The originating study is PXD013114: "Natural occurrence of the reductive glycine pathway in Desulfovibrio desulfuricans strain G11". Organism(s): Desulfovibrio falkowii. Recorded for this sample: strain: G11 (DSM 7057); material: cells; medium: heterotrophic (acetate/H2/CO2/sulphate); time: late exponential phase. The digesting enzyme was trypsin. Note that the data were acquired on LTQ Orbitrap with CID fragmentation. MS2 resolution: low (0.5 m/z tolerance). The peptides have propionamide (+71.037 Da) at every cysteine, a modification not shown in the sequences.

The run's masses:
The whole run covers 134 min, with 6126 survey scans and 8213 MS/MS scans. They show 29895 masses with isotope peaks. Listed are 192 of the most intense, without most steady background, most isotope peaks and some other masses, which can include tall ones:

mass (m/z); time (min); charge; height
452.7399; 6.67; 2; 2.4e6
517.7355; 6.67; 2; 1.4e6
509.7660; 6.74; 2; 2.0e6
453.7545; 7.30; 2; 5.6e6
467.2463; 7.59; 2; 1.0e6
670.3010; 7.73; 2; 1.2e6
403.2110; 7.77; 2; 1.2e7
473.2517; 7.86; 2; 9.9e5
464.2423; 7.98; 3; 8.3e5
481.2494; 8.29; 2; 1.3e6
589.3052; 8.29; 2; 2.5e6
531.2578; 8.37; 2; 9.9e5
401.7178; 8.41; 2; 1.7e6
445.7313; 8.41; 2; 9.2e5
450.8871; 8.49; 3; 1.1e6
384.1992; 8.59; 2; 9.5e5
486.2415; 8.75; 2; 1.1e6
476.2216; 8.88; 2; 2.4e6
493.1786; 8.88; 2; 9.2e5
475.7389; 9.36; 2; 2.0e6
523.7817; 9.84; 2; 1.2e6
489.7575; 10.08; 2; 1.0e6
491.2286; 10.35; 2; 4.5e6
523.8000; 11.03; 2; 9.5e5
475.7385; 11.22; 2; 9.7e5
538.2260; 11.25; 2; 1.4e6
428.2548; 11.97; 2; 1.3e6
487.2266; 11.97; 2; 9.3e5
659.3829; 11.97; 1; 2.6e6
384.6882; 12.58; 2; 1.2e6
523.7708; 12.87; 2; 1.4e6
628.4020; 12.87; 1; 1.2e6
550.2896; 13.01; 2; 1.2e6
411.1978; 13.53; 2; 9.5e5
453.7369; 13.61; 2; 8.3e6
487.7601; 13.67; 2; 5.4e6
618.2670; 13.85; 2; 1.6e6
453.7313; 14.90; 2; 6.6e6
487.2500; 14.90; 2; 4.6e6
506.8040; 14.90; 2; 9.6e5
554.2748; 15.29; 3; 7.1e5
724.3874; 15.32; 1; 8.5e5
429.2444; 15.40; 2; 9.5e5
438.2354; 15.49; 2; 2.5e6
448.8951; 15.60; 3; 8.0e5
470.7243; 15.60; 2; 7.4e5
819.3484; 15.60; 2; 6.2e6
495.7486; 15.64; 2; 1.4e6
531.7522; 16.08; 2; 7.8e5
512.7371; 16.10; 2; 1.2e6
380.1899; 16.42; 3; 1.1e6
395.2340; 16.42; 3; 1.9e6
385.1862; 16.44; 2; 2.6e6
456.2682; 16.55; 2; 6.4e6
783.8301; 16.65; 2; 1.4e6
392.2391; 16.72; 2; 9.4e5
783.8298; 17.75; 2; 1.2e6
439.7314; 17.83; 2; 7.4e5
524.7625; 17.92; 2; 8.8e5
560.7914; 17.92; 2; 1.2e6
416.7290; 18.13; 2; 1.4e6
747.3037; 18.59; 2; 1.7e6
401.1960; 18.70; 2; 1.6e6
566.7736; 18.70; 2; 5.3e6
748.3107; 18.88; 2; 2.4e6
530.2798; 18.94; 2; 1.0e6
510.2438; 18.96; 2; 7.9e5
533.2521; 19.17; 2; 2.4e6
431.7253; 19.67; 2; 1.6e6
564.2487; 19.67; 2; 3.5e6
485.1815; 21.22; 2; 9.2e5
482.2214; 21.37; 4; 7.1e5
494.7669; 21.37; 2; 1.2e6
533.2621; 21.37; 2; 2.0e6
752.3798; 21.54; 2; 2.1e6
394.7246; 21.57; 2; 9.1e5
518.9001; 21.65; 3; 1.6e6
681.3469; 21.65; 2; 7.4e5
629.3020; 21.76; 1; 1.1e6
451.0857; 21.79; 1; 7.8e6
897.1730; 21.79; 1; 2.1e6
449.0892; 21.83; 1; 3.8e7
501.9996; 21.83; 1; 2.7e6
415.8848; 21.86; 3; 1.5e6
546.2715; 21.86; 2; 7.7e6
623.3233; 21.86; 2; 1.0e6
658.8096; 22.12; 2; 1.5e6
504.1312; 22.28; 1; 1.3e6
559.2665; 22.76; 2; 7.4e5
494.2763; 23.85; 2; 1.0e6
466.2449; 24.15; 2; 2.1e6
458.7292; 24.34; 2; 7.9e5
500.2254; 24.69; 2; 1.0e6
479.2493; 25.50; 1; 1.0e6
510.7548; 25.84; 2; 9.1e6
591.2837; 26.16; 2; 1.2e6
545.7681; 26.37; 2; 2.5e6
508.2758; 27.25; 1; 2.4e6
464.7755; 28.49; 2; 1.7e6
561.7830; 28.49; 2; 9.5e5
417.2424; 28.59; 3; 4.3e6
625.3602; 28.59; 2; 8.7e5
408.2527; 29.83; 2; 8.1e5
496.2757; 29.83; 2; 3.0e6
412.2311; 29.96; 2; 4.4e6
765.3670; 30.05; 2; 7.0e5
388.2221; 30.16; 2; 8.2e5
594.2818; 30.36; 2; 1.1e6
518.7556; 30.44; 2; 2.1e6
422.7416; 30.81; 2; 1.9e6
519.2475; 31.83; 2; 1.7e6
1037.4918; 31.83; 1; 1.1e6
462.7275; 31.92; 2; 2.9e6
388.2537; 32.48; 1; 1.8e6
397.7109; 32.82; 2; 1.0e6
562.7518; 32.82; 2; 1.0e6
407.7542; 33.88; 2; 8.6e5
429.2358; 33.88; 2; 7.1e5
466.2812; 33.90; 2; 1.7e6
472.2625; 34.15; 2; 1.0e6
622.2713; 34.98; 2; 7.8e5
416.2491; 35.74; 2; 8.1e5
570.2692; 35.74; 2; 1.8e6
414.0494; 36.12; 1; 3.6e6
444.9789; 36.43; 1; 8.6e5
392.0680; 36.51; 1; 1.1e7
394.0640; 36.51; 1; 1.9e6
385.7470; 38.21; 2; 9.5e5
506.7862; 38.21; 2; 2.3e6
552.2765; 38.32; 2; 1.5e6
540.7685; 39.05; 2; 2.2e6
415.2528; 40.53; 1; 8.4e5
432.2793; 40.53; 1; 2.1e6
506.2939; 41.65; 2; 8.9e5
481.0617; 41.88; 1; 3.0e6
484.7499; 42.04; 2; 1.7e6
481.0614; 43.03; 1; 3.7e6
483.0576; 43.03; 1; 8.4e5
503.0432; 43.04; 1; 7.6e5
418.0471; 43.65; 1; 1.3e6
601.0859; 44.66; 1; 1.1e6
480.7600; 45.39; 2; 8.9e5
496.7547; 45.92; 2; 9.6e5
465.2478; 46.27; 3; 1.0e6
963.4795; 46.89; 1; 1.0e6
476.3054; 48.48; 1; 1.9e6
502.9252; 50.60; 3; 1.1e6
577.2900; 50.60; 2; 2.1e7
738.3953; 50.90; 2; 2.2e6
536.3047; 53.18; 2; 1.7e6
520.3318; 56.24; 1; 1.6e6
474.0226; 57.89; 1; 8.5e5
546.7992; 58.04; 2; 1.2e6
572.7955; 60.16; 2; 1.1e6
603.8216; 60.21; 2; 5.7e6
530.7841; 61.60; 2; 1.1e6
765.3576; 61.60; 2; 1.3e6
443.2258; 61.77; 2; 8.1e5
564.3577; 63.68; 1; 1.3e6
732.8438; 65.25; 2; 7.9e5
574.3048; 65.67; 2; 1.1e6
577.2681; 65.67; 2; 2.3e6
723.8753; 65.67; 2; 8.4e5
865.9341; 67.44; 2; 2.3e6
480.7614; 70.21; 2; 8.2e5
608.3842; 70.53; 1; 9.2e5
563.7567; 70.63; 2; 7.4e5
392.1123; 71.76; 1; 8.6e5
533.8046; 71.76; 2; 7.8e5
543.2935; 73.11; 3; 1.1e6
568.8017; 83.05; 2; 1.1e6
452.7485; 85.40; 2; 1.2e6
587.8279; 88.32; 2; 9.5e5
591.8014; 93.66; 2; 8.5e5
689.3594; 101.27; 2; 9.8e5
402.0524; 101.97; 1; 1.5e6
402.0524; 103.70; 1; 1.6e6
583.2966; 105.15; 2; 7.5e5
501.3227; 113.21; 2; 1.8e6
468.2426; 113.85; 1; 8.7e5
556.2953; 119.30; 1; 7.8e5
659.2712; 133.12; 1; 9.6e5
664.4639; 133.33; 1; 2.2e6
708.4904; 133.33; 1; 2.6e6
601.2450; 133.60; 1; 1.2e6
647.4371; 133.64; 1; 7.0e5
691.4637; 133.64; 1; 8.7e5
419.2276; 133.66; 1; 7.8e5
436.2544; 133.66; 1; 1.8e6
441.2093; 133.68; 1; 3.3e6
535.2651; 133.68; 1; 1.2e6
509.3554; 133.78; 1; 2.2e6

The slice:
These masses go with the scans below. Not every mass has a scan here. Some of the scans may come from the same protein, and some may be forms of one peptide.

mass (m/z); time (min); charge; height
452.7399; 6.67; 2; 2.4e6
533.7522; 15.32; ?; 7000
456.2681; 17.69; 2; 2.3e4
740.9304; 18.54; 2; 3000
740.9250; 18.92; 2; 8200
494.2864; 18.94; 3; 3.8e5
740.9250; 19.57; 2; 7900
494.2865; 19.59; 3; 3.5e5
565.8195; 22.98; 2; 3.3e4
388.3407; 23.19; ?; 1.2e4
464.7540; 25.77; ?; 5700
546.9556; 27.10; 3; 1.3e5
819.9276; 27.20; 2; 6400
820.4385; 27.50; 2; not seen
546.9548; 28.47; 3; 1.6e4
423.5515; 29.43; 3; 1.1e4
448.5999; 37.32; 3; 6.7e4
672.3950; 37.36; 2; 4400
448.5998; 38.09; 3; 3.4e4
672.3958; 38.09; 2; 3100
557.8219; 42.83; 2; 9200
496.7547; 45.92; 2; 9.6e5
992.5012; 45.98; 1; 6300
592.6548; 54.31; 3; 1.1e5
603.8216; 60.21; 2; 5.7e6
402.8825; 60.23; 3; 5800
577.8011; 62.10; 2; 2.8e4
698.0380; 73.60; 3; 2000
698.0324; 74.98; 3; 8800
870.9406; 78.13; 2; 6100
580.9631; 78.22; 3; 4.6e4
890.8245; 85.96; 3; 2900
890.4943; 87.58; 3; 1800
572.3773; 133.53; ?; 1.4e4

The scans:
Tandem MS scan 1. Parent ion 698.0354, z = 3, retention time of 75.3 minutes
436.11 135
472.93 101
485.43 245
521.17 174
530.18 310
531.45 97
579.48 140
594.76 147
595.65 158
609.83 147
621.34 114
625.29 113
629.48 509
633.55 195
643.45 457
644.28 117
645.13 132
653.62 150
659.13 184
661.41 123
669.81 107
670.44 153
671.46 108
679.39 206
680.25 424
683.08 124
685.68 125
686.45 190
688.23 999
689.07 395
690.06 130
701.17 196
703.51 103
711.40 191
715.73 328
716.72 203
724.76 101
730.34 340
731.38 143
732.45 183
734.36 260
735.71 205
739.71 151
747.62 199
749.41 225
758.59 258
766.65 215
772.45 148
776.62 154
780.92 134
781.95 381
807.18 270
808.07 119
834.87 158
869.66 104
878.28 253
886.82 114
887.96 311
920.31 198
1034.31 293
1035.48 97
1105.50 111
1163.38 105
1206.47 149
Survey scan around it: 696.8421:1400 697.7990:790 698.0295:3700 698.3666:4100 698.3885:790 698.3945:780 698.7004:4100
Peak assignments:
530.18 → b9^2
643.45 → b12^2
715.73 → b13-H2O^2
724.76 → b13^2
732.45 → y14^2
807.18 → y7
808.07 → y7+i
920.31 → y8
1034.31 → y10
1035.48 → y10+i
1105.50 → y11
1206.47 → y12
Likeliest peptide: RLETEEKTAGGLYIPDTAK (0.99)
From: Co-chaperonin GroES (groES, A0ABQ0E6B4)

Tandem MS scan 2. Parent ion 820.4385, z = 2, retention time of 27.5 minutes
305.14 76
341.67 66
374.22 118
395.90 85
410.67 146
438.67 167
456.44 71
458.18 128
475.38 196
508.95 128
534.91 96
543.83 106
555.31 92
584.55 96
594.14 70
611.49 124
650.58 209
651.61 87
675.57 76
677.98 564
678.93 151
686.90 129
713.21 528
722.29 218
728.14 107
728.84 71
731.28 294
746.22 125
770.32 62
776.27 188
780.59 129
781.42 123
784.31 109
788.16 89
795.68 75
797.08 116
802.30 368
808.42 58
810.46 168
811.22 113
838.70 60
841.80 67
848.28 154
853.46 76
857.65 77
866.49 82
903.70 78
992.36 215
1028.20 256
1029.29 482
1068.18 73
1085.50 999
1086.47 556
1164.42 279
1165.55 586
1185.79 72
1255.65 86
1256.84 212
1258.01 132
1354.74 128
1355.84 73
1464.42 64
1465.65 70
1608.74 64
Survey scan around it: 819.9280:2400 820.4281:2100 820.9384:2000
Peak assignments:
594.14 → b7-NH3
677.98 → y14^2
728.14 → y7-H2O
746.22 → y7
992.36 → b11
1028.20 → y10
1068.18 → y11-NH3
1085.50 → y11
1086.47 → y11+i
1164.42 → b13
1255.65 → y13
1354.74 → y14
1355.84 → y14+i
1464.42 → b16
Likeliest peptide: GQVVAVGPGKVGDNGER at M+1 (0.95)
From: Co-chaperonin GroES (groES, A0ABQ0E6B4)

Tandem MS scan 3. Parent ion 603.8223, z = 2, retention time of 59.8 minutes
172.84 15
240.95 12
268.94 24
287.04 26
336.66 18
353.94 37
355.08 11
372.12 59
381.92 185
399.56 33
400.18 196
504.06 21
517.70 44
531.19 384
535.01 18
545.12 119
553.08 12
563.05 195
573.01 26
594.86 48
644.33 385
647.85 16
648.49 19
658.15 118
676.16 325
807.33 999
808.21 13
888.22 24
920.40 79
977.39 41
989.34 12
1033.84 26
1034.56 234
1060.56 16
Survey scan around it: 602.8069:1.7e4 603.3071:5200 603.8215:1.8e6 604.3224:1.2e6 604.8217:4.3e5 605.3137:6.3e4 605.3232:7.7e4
Against scan 1, the neutral mass is about 885.45 Da lighter. Recurring here: scan 1's y7, y8 and y10.
Peak assignments:
268.94 → b4-H2O
287.04 → b4
372.12 → a5
381.92 → b5-H2O
400.18 → b5
517.70 → y10^2
531.19 → y5
545.12 → b6-H2O
563.05 → b6
594.86 → precursor-H2O^2
644.33 → y6
658.15 → b7-H2O
676.16 → b7
807.33 → y7
808.21 → y7+i
888.22 → b9
920.40 → y8
977.39 → y9
989.34 → b10
1034.56 → y10
Likeliest peptide: TAGGLYIPDTAK (0.99)
From: Co-chaperonin GroES (groES, A0ABQ0E6B4)

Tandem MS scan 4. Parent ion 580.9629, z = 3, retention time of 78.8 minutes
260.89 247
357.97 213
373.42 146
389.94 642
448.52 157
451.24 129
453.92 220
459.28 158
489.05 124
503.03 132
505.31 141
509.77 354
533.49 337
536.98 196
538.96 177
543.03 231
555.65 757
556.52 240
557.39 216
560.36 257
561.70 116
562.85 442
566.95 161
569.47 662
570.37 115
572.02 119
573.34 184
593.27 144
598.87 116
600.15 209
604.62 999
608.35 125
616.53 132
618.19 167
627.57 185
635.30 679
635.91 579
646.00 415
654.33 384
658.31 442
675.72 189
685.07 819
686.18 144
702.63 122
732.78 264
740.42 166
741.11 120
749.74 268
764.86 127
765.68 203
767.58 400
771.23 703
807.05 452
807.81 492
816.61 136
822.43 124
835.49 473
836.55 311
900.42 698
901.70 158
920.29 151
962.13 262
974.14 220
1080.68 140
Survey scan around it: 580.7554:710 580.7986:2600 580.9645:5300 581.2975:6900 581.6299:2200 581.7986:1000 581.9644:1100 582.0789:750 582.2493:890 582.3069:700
Peak assignments:
373.42 → b4
448.52 → y8^2
533.49 → y5
569.47 → b10^2
604.62 → y6
635.30 → y11^2
685.07 → y12^2
749.74 → y13^2
767.58 → y7
807.05 → y14^2
835.49 → y15^2
Likeliest peptide: AGDEVLFNKYAGTEVK (0.99)
From: Co-chaperonin GroES (groES, A0ABQ0E6B4)

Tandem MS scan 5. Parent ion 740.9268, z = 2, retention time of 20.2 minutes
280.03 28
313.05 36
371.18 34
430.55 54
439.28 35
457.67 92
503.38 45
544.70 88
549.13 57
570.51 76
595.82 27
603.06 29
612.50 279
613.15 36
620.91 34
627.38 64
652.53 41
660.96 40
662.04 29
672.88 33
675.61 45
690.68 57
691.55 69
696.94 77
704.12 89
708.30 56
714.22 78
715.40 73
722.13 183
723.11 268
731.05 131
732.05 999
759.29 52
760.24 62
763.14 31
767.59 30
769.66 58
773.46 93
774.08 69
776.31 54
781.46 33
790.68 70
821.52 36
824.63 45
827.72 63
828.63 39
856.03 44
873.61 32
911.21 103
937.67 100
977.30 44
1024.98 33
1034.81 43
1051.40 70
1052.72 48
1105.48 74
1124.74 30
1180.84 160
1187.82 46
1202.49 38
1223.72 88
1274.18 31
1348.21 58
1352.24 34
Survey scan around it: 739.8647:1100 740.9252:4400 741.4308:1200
Peak assignments:
439.28 → y5-H2O
570.51 → b5
612.50 → y13^2
732.05 → precursor-H2O^2
1180.84 → b12
1223.72 → y13
Likeliest peptide: EKPSKGQVVAVGPGK (0.90)
From: Co-chaperonin GroES (groES, A0ABQ0E6B4)

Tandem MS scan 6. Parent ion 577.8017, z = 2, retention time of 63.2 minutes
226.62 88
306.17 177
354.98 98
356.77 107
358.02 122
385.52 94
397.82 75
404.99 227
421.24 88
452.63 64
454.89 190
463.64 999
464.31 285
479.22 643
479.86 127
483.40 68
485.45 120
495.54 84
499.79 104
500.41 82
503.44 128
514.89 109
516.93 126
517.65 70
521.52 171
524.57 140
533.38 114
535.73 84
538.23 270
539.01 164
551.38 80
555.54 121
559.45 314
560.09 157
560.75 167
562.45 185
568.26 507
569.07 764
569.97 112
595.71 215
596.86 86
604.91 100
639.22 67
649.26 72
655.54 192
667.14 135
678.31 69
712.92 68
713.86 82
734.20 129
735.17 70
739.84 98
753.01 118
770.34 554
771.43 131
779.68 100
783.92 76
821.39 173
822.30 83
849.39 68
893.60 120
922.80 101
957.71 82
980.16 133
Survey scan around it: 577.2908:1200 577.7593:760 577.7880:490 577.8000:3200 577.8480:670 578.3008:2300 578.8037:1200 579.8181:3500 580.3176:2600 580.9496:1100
Peak assignments:
306.17 → y2
404.99 → y3
463.64 → y8^2
569.07 → precursor-H2O^2
770.34 → y6
771.43 → y6+i
849.39 → b8
Likeliest peptide: LDGVDHLVMR (0.99)
From: Co-chaperonin GroES (groES, A0ABQ0E6B4)

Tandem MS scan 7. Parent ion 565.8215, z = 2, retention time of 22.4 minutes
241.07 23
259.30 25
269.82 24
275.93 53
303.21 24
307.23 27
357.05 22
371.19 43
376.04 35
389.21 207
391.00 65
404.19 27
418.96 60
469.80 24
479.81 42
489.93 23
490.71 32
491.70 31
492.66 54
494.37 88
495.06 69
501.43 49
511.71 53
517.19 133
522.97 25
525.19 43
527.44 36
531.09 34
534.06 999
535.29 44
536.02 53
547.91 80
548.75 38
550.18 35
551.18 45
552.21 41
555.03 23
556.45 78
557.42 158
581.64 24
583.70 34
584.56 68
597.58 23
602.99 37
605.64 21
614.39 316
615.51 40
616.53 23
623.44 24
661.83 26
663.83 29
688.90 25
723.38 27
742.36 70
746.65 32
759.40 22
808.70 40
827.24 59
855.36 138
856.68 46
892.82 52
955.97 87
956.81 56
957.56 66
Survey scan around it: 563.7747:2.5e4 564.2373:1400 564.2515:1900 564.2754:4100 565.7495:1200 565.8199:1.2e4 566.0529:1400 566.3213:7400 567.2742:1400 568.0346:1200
Peak assignments:
371.19 → b3-H2O
389.21 → b3
404.19 → y3
517.19 → y4 or b4
614.39 → y5 or b5
742.36 → y6
855.36 → y7
Likeliest peptide: M[Oxidation]KLKPLNDR (0.99)
From: Co-chaperonin GroES (groES, A0ABQ0E6B4)

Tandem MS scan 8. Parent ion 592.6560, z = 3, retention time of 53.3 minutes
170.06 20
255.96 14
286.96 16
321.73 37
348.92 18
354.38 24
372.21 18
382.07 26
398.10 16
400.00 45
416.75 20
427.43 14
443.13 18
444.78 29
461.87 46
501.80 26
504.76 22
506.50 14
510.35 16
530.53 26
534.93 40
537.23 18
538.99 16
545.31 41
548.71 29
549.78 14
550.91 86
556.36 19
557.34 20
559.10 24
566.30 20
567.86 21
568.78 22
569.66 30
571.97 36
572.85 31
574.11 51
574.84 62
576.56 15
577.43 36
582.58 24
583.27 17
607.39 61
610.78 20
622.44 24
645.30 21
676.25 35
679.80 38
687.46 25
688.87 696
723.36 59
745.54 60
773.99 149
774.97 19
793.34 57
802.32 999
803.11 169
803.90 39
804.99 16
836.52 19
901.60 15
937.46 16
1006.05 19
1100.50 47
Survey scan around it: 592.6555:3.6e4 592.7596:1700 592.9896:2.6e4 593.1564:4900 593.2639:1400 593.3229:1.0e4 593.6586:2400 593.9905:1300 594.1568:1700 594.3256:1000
Relative to scan 3, this peptide measures about 569.32 Da heavier. Shared peaks include that scan's b5 and b7. Shifted by that mass, divided by the ion's charge: scan 3's y5 to 1100.50 (y10 here), y10^2 to 802.32 (y15^2 here).
Peak assignments:
382.07 → b5-H2O
400.00 → b5
550.91 → y10^2
607.39 → y11^2
676.25 → b7
688.87 → y12^2
723.36 → b14^2
745.54 → y13^2
773.99 → y14^2
802.32 → y15^2
1100.50 → y10
Likeliest peptide: TAGGLYIPDTAKEKPSK (0.99)
From: Co-chaperonin GroES (groES, A0ABQ0E6B4)

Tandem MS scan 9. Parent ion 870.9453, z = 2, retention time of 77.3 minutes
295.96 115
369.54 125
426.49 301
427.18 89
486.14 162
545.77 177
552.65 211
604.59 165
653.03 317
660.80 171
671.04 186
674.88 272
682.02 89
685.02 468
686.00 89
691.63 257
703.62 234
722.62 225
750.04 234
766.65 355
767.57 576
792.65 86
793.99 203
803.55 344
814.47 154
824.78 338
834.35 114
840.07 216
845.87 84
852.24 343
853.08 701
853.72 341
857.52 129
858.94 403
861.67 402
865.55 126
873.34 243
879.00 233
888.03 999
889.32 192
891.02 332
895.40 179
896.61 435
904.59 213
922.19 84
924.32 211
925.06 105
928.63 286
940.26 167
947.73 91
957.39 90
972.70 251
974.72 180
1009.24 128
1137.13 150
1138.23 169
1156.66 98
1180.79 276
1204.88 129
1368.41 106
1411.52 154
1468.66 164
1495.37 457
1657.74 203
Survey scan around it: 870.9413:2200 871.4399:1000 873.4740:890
Peak assignments:
685.02 → y12^2
767.57 → y7
861.67 → precursor-H2O^2
895.40 → y8
957.39 → b9-NH3
974.72 → b9
1156.66 → y10
Likeliest peptide: AGDEVLFNKYAGTEVK (0.90)
From: Co-chaperonin GroES (groES, A0ABQ0E6B4)

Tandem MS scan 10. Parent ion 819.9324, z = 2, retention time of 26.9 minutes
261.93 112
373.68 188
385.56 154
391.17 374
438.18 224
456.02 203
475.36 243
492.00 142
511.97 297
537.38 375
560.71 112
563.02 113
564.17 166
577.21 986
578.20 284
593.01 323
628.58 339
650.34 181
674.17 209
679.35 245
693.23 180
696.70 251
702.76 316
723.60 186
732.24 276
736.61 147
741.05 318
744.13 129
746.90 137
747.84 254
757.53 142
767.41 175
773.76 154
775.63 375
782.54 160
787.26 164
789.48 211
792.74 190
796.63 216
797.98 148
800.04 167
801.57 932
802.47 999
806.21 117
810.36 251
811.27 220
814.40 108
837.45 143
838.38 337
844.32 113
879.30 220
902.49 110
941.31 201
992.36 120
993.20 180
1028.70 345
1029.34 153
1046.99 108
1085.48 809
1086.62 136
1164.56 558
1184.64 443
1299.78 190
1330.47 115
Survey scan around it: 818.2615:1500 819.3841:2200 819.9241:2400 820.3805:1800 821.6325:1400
Peak assignments:
438.18 → b5-NH3
475.36 → y4
537.38 → b6-NH3
593.01 → y12^2
628.58 → y13^2
1028.70 → y10
1085.48 → y11
1086.62 → y11+i
1164.56 → b13
1184.64 → y12
Likeliest peptide: GQVVAVGPGKVGDNGER (0.90)
From: Co-chaperonin GroES (groES, A0ABQ0E6B4)

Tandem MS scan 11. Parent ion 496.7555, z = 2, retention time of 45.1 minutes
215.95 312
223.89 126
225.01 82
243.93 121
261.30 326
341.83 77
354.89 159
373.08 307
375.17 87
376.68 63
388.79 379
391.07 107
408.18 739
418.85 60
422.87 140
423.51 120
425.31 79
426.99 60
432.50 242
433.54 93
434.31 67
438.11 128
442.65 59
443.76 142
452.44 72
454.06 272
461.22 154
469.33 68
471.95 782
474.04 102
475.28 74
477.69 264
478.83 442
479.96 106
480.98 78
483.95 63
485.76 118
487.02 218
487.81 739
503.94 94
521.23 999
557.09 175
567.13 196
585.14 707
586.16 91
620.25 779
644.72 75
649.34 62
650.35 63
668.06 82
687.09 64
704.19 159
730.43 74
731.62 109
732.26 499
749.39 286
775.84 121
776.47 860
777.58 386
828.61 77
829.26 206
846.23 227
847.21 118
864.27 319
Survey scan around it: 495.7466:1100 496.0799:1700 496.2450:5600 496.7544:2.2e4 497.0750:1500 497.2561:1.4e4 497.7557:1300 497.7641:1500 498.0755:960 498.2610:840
Relative to scan 4, this peptide measures about 748.37 Da lighter. Shared peaks include scan 4's b4. Moved by the same mass, divided by the ion's charge: scan 4's y13^2 to 375.17 (y6^2 here), y15^2 to 461.22 (y8^2 here).
Peak assignments:
215.95 → a3
243.93 → b3
261.30 → y4^2 or y2
373.08 → b4
375.17 → y6^2
391.07 → y3-NH3
408.18 → y3
454.06 → b5-H2O
461.22 → y8^2
471.95 → b5
487.81 → precursor-H2O^2
521.23 → y4
567.13 → b6-H2O
585.14 → b6
586.16 → b6+i
620.25 → y5
732.26 → b7
749.39 → y6
829.26 → b8-NH3
846.23 → b8
847.21 → b8+i
864.27 → y7
Likeliest peptide: AGDEVLFNK (0.99)
From: Co-chaperonin GroES (groES, A0ABQ0E6B4)

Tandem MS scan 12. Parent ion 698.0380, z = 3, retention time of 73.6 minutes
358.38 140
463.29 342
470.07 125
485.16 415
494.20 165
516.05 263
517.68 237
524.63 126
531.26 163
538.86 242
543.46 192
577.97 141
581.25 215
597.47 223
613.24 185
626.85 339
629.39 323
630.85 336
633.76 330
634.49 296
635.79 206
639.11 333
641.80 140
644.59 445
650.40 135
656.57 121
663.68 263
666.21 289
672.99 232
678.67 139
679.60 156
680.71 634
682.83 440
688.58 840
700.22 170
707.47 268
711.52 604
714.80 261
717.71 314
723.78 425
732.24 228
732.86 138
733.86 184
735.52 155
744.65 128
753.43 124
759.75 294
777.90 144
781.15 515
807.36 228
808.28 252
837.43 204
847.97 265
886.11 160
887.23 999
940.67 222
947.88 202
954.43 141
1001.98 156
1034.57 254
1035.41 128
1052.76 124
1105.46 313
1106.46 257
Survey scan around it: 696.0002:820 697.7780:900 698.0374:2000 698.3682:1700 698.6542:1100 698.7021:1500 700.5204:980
Same precursor as scan 1, but 2 min earlier. Shared peaks include scan 1's y7, y10 and y11.
Peak assignments:
517.68 → y10^2
531.26 → y5
629.39 → b5
644.59 → y6
807.36 → y7
1034.57 → y10
1035.41 → y10+i
1105.46 → y11
1106.46 → y11+i
Likeliest peptide: RLETEEKTAGGLYIPDTAK (0.90)
From: Co-chaperonin GroES (groES, A0ABQ0E6B4)

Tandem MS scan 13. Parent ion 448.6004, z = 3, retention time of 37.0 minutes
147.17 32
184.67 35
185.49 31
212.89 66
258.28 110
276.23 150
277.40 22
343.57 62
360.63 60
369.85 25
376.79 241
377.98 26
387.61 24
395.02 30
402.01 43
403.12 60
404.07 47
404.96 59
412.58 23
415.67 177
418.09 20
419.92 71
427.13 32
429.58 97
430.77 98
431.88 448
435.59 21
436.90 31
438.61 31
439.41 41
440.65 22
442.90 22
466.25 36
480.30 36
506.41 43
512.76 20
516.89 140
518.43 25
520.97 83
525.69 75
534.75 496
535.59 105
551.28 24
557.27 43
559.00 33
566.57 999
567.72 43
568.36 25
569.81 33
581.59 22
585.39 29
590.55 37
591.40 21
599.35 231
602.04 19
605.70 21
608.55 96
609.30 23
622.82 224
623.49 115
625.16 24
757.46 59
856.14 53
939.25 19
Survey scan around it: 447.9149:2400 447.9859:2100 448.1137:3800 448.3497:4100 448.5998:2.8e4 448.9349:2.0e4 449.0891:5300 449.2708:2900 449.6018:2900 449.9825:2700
Peak assignments:
212.89 → b2
276.23 → y2
404.96 → y3
415.67 → y10^3
516.89 → y8^2
534.75 → b9^2
566.57 → y9^2
599.35 → b10^2
622.82 → y10^2
939.25 → b8
Likeliest peptide: VLVKRLETEEK (0.99)
From: Co-chaperonin GroES (groES, A0ABQ0E6B4)

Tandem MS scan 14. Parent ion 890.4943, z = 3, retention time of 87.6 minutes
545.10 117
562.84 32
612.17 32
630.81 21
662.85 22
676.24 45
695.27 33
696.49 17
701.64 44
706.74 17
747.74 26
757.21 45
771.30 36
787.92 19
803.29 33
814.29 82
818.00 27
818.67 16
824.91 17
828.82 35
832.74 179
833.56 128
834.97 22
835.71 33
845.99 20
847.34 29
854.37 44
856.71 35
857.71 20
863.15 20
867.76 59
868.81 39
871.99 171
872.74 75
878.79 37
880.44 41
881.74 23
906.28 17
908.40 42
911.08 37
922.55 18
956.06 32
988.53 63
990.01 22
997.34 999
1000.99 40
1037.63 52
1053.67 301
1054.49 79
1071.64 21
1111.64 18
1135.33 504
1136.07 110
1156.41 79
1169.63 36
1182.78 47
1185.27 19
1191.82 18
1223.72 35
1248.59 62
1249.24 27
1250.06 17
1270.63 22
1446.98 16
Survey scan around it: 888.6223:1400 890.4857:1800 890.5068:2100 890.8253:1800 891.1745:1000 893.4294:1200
Peak assignments:
545.10 → b6-H2O
814.29 → y24^3
854.37 → y9
997.34 → y20^2
1053.67 → y21^2
1135.33 → y22^2
1223.72 → y13
Likeliest peptide: TAGGLYIPDTAKEKPSKGQVVAVGPGK at M+1 (0.90)
From: Co-chaperonin GroES (groES, A0ABQ0E6B4)

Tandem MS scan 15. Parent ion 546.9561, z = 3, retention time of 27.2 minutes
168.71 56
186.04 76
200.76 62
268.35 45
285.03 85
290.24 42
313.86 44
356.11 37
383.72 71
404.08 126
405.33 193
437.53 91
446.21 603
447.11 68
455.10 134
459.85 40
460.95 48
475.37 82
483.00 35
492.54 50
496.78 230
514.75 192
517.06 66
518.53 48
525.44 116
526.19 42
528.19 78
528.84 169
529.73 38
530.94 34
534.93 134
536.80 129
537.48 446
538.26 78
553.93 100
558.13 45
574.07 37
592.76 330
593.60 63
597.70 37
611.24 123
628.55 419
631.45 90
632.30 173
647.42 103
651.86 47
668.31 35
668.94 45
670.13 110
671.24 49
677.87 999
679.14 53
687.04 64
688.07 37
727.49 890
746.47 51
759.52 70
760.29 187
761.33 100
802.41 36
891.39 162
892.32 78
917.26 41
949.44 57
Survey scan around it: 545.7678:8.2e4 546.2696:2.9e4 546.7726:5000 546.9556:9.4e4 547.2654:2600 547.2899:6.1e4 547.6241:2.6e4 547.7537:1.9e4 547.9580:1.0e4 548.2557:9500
Peak assignments:
186.04 → b2
285.03 → b3
437.53 → y8^2
455.10 → b5
496.78 → b11^2
514.75 → y10^2
525.44 → b12^2
592.76 → y12^2
611.24 → b7
628.55 → y13^2
668.31 → b15^2
677.87 → y14^2
727.49 → y15^2
Likeliest peptide: GQVVAVGPGKVGDNGER (0.99)
From: Co-chaperonin GroES (groES, A0ABQ0E6B4)

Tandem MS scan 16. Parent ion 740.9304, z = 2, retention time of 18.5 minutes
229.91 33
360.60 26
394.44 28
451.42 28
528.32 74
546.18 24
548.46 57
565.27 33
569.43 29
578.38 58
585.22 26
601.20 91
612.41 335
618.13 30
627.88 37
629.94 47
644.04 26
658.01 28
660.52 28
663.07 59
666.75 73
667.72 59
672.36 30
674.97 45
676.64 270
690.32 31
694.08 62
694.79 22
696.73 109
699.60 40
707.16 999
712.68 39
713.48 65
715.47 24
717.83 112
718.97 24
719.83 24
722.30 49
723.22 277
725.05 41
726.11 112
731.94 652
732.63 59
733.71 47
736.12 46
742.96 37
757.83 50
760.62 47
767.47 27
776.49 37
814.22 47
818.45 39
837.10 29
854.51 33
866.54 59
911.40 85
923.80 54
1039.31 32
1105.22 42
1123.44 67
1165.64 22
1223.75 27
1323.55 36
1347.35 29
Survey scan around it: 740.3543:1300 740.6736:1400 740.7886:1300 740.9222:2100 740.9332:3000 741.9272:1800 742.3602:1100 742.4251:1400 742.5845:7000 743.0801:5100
Peak assignments:
229.91 → a2
528.32 → y6
612.41 → y13^2
676.64 → y14^2
726.11 → y8
731.94 → precursor-H2O^2
911.40 → y10
1123.44 → b11
Likeliest peptide: EKPSKGQVVAVGPGK (0.99)
From: Co-chaperonin GroES (groES, A0ABQ0E6B4)

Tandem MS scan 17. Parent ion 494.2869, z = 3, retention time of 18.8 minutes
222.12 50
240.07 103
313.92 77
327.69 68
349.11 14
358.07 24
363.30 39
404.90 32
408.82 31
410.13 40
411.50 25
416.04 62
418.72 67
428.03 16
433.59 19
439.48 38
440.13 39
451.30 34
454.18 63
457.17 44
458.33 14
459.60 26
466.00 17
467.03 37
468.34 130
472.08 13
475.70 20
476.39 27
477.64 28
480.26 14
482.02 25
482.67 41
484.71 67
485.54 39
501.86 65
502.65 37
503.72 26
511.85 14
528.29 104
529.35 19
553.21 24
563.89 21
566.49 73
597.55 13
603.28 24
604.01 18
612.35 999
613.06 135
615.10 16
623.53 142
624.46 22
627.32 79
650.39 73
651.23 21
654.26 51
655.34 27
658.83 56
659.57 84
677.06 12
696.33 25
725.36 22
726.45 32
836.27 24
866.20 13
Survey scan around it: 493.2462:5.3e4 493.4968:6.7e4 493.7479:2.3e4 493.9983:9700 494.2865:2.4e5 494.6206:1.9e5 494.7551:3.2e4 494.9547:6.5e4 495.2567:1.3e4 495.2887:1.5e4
The same neutral mass as scan 16, at another charge and at about the same time. The peaks in common include that scan's y6, y8 and y13^2.
Peak assignments:
240.07 → b2-H2O
358.07 → y4
457.17 → y5
458.33 → y5+i
468.34 → b9-H2O^2
528.29 → y6
529.35 → y6+i
563.89 → y12^2
612.35 → y13^2
726.45 → y8
Likeliest peptide: EKPSKGQVVAVGPGK (0.99)
From: Co-chaperonin GroES (groES, A0ABQ0E6B4)

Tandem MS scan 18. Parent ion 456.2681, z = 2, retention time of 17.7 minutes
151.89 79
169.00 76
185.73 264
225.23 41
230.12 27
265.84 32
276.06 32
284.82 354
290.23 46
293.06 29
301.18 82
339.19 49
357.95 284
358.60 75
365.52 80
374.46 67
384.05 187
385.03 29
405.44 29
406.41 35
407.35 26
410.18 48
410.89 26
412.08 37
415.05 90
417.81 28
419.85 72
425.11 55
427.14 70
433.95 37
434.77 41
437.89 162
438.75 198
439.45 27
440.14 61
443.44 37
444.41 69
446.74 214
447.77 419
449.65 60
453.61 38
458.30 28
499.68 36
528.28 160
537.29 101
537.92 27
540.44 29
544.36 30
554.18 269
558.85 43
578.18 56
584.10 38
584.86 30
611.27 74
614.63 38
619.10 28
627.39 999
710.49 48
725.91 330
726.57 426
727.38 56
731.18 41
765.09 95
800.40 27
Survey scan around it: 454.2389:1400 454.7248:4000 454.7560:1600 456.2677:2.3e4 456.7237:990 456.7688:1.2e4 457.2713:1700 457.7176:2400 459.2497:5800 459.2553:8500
Against scan 17, the neutral mass is about 569.32 Da lighter. Shared peaks include that scan's y4, y6 and y8.
Peak assignments:
169.00 → b2-NH3
284.82 → b3
301.18 → y3
357.95 → y4
384.05 → b4
385.03 → b4+i
440.14 → y5-NH3
528.28 → y6
537.29 → b6-NH3
554.18 → b6
611.27 → b7
627.39 → y7
726.57 → y8
727.38 → y8+i
765.09 → b9
Likeliest peptide: GQVVAVGPGK (0.99)
From: Co-chaperonin GroES (groES, A0ABQ0E6B4)

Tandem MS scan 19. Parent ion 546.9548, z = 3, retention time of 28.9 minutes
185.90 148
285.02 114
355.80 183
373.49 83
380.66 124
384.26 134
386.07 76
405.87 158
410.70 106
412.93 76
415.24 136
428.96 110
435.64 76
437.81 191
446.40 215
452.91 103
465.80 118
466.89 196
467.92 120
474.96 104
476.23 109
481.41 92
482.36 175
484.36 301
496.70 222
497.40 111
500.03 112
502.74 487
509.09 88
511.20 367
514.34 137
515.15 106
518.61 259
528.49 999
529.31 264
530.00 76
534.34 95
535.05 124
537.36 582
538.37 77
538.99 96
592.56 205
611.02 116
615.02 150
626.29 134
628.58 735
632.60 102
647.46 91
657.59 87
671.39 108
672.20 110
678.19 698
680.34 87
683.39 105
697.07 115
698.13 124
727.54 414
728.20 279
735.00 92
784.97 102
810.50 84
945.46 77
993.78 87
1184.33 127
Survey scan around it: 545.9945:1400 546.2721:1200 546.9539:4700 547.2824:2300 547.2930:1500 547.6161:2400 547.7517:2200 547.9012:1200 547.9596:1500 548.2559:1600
The same precursor as scan 15, but 2 min later. The peaks in common include that scan's b2, b3, b11^2, y8^2, y13^2, y14^2 and y15^2.
Peak assignments:
185.90 → b2
285.02 → b3
384.26 → b4
437.81 → y8^2
496.70 → b11^2
537.36 → b6-NH3
538.37 → b6-NH3+i
628.58 → y13^2
647.46 → y6
678.19 → y14^2
727.54 → y15^2
Likeliest peptide: GQVVAVGPGKVGDNGER (0.99)
From: Co-chaperonin GroES (groES, A0ABQ0E6B4)

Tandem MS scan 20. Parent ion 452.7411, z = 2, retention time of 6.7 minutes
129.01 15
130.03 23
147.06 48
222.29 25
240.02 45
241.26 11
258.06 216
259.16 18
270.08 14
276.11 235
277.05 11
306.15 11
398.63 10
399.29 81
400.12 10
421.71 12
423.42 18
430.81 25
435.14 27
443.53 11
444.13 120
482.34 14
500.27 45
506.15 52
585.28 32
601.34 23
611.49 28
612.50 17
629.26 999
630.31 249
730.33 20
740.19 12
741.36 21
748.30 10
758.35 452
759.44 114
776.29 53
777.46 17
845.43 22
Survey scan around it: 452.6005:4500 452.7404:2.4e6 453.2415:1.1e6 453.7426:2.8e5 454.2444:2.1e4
Peak assignments:
130.03 → y1-NH3
147.06 → y1
258.06 → y2-H2O
276.11 → y2
399.29 → b3
400.12 → b3+i
500.27 → b4
506.15 → y4
601.34 → a5
629.26 → b5
630.31 → b5+i
741.36 → b6-NH3
758.35 → b6
759.44 → b6+i
Likeliest peptide: RLETEEK (0.99)
From: Co-chaperonin GroES (groES, A0ABQ0E6B4)

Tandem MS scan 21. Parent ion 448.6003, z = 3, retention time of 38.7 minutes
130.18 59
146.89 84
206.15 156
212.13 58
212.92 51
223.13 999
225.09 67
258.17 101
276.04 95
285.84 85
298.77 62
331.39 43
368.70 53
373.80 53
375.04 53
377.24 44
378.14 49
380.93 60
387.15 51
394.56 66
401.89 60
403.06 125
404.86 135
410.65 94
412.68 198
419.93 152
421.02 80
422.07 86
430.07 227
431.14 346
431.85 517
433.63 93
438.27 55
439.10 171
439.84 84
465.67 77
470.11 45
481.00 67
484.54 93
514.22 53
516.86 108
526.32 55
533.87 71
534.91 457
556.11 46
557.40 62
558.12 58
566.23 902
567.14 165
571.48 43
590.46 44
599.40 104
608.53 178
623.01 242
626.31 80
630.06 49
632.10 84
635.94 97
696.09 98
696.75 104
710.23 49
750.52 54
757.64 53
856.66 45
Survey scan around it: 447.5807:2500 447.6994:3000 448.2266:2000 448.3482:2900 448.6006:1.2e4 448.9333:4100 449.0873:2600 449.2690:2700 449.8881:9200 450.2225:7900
The same precursor as scan 13, but 2 min later. Shared peaks include scan 13's b9^2, b10^2, y2, y8^2, y9^2 and y10^2.
Peak assignments:
146.89 → y1
258.17 → y2-H2O
276.04 → y2
298.77 → b5^2
387.15 → y3-H2O
419.93 → b7^2
516.86 → y8^2
534.91 → b9^2
566.23 → y9^2
599.40 → b10^2
623.01 → y10^2
Likeliest peptide: VLVKRLETEEK (0.99)
From: Co-chaperonin GroES (groES, A0ABQ0E6B4)

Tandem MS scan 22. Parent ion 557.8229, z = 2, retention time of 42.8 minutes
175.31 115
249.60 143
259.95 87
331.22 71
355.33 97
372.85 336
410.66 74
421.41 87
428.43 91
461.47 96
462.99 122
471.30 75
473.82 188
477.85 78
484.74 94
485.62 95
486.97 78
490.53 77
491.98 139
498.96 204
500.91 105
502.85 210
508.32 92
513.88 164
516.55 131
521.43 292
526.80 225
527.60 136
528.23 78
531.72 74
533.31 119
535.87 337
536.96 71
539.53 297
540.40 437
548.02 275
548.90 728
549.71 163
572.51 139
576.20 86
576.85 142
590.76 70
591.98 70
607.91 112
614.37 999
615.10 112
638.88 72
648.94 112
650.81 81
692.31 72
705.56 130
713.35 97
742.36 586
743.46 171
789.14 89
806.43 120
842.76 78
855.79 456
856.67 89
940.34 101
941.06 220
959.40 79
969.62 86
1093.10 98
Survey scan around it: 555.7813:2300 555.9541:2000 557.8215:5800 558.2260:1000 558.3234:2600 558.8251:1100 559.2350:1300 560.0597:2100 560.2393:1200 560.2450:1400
Peak assignments:
175.31 → y1
259.95 → b2
355.33 → b3-H2O
428.43 → y7^2
548.90 → precursor-H2O^2
614.37 → y5
742.36 → y6
743.46 → y6+i
855.79 → y7
856.67 → y7+i
940.34 → b8
Likeliest peptide: MKLKPLNDR (0.95)
From: Co-chaperonin GroES (groES, A0ABQ0E6B4)

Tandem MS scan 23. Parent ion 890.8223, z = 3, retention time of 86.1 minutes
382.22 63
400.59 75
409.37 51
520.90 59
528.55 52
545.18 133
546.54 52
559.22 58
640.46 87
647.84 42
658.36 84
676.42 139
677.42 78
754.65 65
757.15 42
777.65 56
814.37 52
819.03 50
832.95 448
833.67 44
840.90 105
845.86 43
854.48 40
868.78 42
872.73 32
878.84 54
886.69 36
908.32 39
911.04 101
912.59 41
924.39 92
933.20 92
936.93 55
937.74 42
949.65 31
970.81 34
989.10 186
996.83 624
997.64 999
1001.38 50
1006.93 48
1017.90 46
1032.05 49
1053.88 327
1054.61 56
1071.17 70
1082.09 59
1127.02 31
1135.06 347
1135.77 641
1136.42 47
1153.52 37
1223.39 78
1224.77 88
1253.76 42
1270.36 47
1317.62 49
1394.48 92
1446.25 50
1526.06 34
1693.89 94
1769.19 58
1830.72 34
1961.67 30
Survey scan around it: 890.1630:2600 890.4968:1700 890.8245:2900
Peak assignments:
382.22 → b5-H2O
520.90 → y11^2
528.55 → y6
545.18 → b6-H2O
658.36 → b7-H2O
676.42 → b7
677.42 → b7+i
814.37 → y24^3
840.90 → y17^2
908.32 → b18^2
912.59 → y10
997.64 → y20^2
1053.88 → y21^2
1135.77 → y22^2
1224.77 → y13
1317.62 → b13
Likeliest peptide: TAGGLYIPDTAKEKPSKGQ[Deamidated]VVAVGPGK at M+1 (0.50) / TAGGLYIPDTAKEKPSKGQVVAVGPGK at M+2 (0.40)
Either deamidation, or the instrument picked a heavier isotope.
From: Co-chaperonin GroES (groES, A0ABQ0E6B4)

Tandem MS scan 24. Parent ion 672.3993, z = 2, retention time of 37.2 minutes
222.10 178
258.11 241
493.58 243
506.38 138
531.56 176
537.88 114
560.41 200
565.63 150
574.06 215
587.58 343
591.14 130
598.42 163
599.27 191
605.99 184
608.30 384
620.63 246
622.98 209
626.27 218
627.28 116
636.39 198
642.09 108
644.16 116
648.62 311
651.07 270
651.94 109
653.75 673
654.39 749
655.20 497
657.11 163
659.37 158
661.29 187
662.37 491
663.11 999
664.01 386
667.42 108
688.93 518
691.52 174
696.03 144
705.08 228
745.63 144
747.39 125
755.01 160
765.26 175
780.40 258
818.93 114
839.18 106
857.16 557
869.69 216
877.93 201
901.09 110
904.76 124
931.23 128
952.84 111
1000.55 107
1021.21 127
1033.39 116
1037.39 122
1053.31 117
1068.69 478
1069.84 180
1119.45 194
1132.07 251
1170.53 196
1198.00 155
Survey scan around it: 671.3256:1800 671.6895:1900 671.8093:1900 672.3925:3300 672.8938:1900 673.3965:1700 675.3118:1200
Peak assignments:
258.11 → y2-H2O
506.38 → y4
622.98 → y10^2
663.11 → precursor-H2O^2
691.52 → b6-H2O
1068.69 → b9
1069.84 → b9+i
Likeliest peptide: VLVKRLETEEK (0.98)
From: Co-chaperonin GroES (groES, A0ABQ0E6B4)

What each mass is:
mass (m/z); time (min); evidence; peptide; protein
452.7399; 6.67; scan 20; RLETEEK; groES
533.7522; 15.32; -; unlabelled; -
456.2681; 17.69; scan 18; GQVVAVGPGK; groES
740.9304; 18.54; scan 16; EKPSKGQVVAVGPGK; groES
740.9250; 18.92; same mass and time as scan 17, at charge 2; EKPSKGQVVAVGPGK; groES
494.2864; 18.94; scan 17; EKPSKGQVVAVGPGK; groES
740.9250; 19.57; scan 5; EKPSKGQVVAVGPGK; groES
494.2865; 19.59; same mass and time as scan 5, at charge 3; EKPSKGQVVAVGPGK; groES
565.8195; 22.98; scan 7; M[Oxidation]KLKPLNDR; groES
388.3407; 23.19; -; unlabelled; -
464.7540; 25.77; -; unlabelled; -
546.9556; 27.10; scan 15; GQVVAVGPGKVGDNGER; groES
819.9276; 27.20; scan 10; GQVVAVGPGKVGDNGER; groES
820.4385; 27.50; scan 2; GQVVAVGPGKVGDNGER at M+1; groES
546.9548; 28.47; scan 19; GQVVAVGPGKVGDNGER; groES
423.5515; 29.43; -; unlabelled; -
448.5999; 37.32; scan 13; VLVKRLETEEK; groES
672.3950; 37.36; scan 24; VLVKRLETEEK; groES
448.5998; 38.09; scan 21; VLVKRLETEEK; groES
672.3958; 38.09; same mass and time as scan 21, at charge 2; VLVKRLETEEK; groES
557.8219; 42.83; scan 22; MKLKPLNDR; groES
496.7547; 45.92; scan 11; AGDEVLFNK; groES
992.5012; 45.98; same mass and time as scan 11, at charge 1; AGDEVLFNK; groES
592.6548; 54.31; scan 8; TAGGLYIPDTAKEKPSK; groES
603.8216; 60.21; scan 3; TAGGLYIPDTAK; groES
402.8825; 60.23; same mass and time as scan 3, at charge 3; TAGGLYIPDTAK; groES
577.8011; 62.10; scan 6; LDGVDHLVMR; groES
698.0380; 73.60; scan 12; RLETEEKTAGGLYIPDTAK; groES
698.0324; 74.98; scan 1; RLETEEKTAGGLYIPDTAK; groES
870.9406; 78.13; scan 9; AGDEVLFNKYAGTEVK; groES
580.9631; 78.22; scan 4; AGDEVLFNKYAGTEVK; groES
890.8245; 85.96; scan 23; TAGGLYIPDTAKEKPSKGQ[Deamidated]VVAVGPGK at M+1 (uncertain); groES
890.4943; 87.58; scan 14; TAGGLYIPDTAKEKPSKGQVVAVGPGK at M+1; groES
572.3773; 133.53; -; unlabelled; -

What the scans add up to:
- Scans 1, 2, 3, 4, 5, 6, 7, 8, 9, 10, 11, 12, 13, 14, 15, 16, 17, 18, 19, 20, 21, 22, 23 and 24: 13 peptides of Co-chaperonin GroES (groES, A0ABQ0E6B4). These scans cover residues 1-54 and 61-86 of its 95 residues.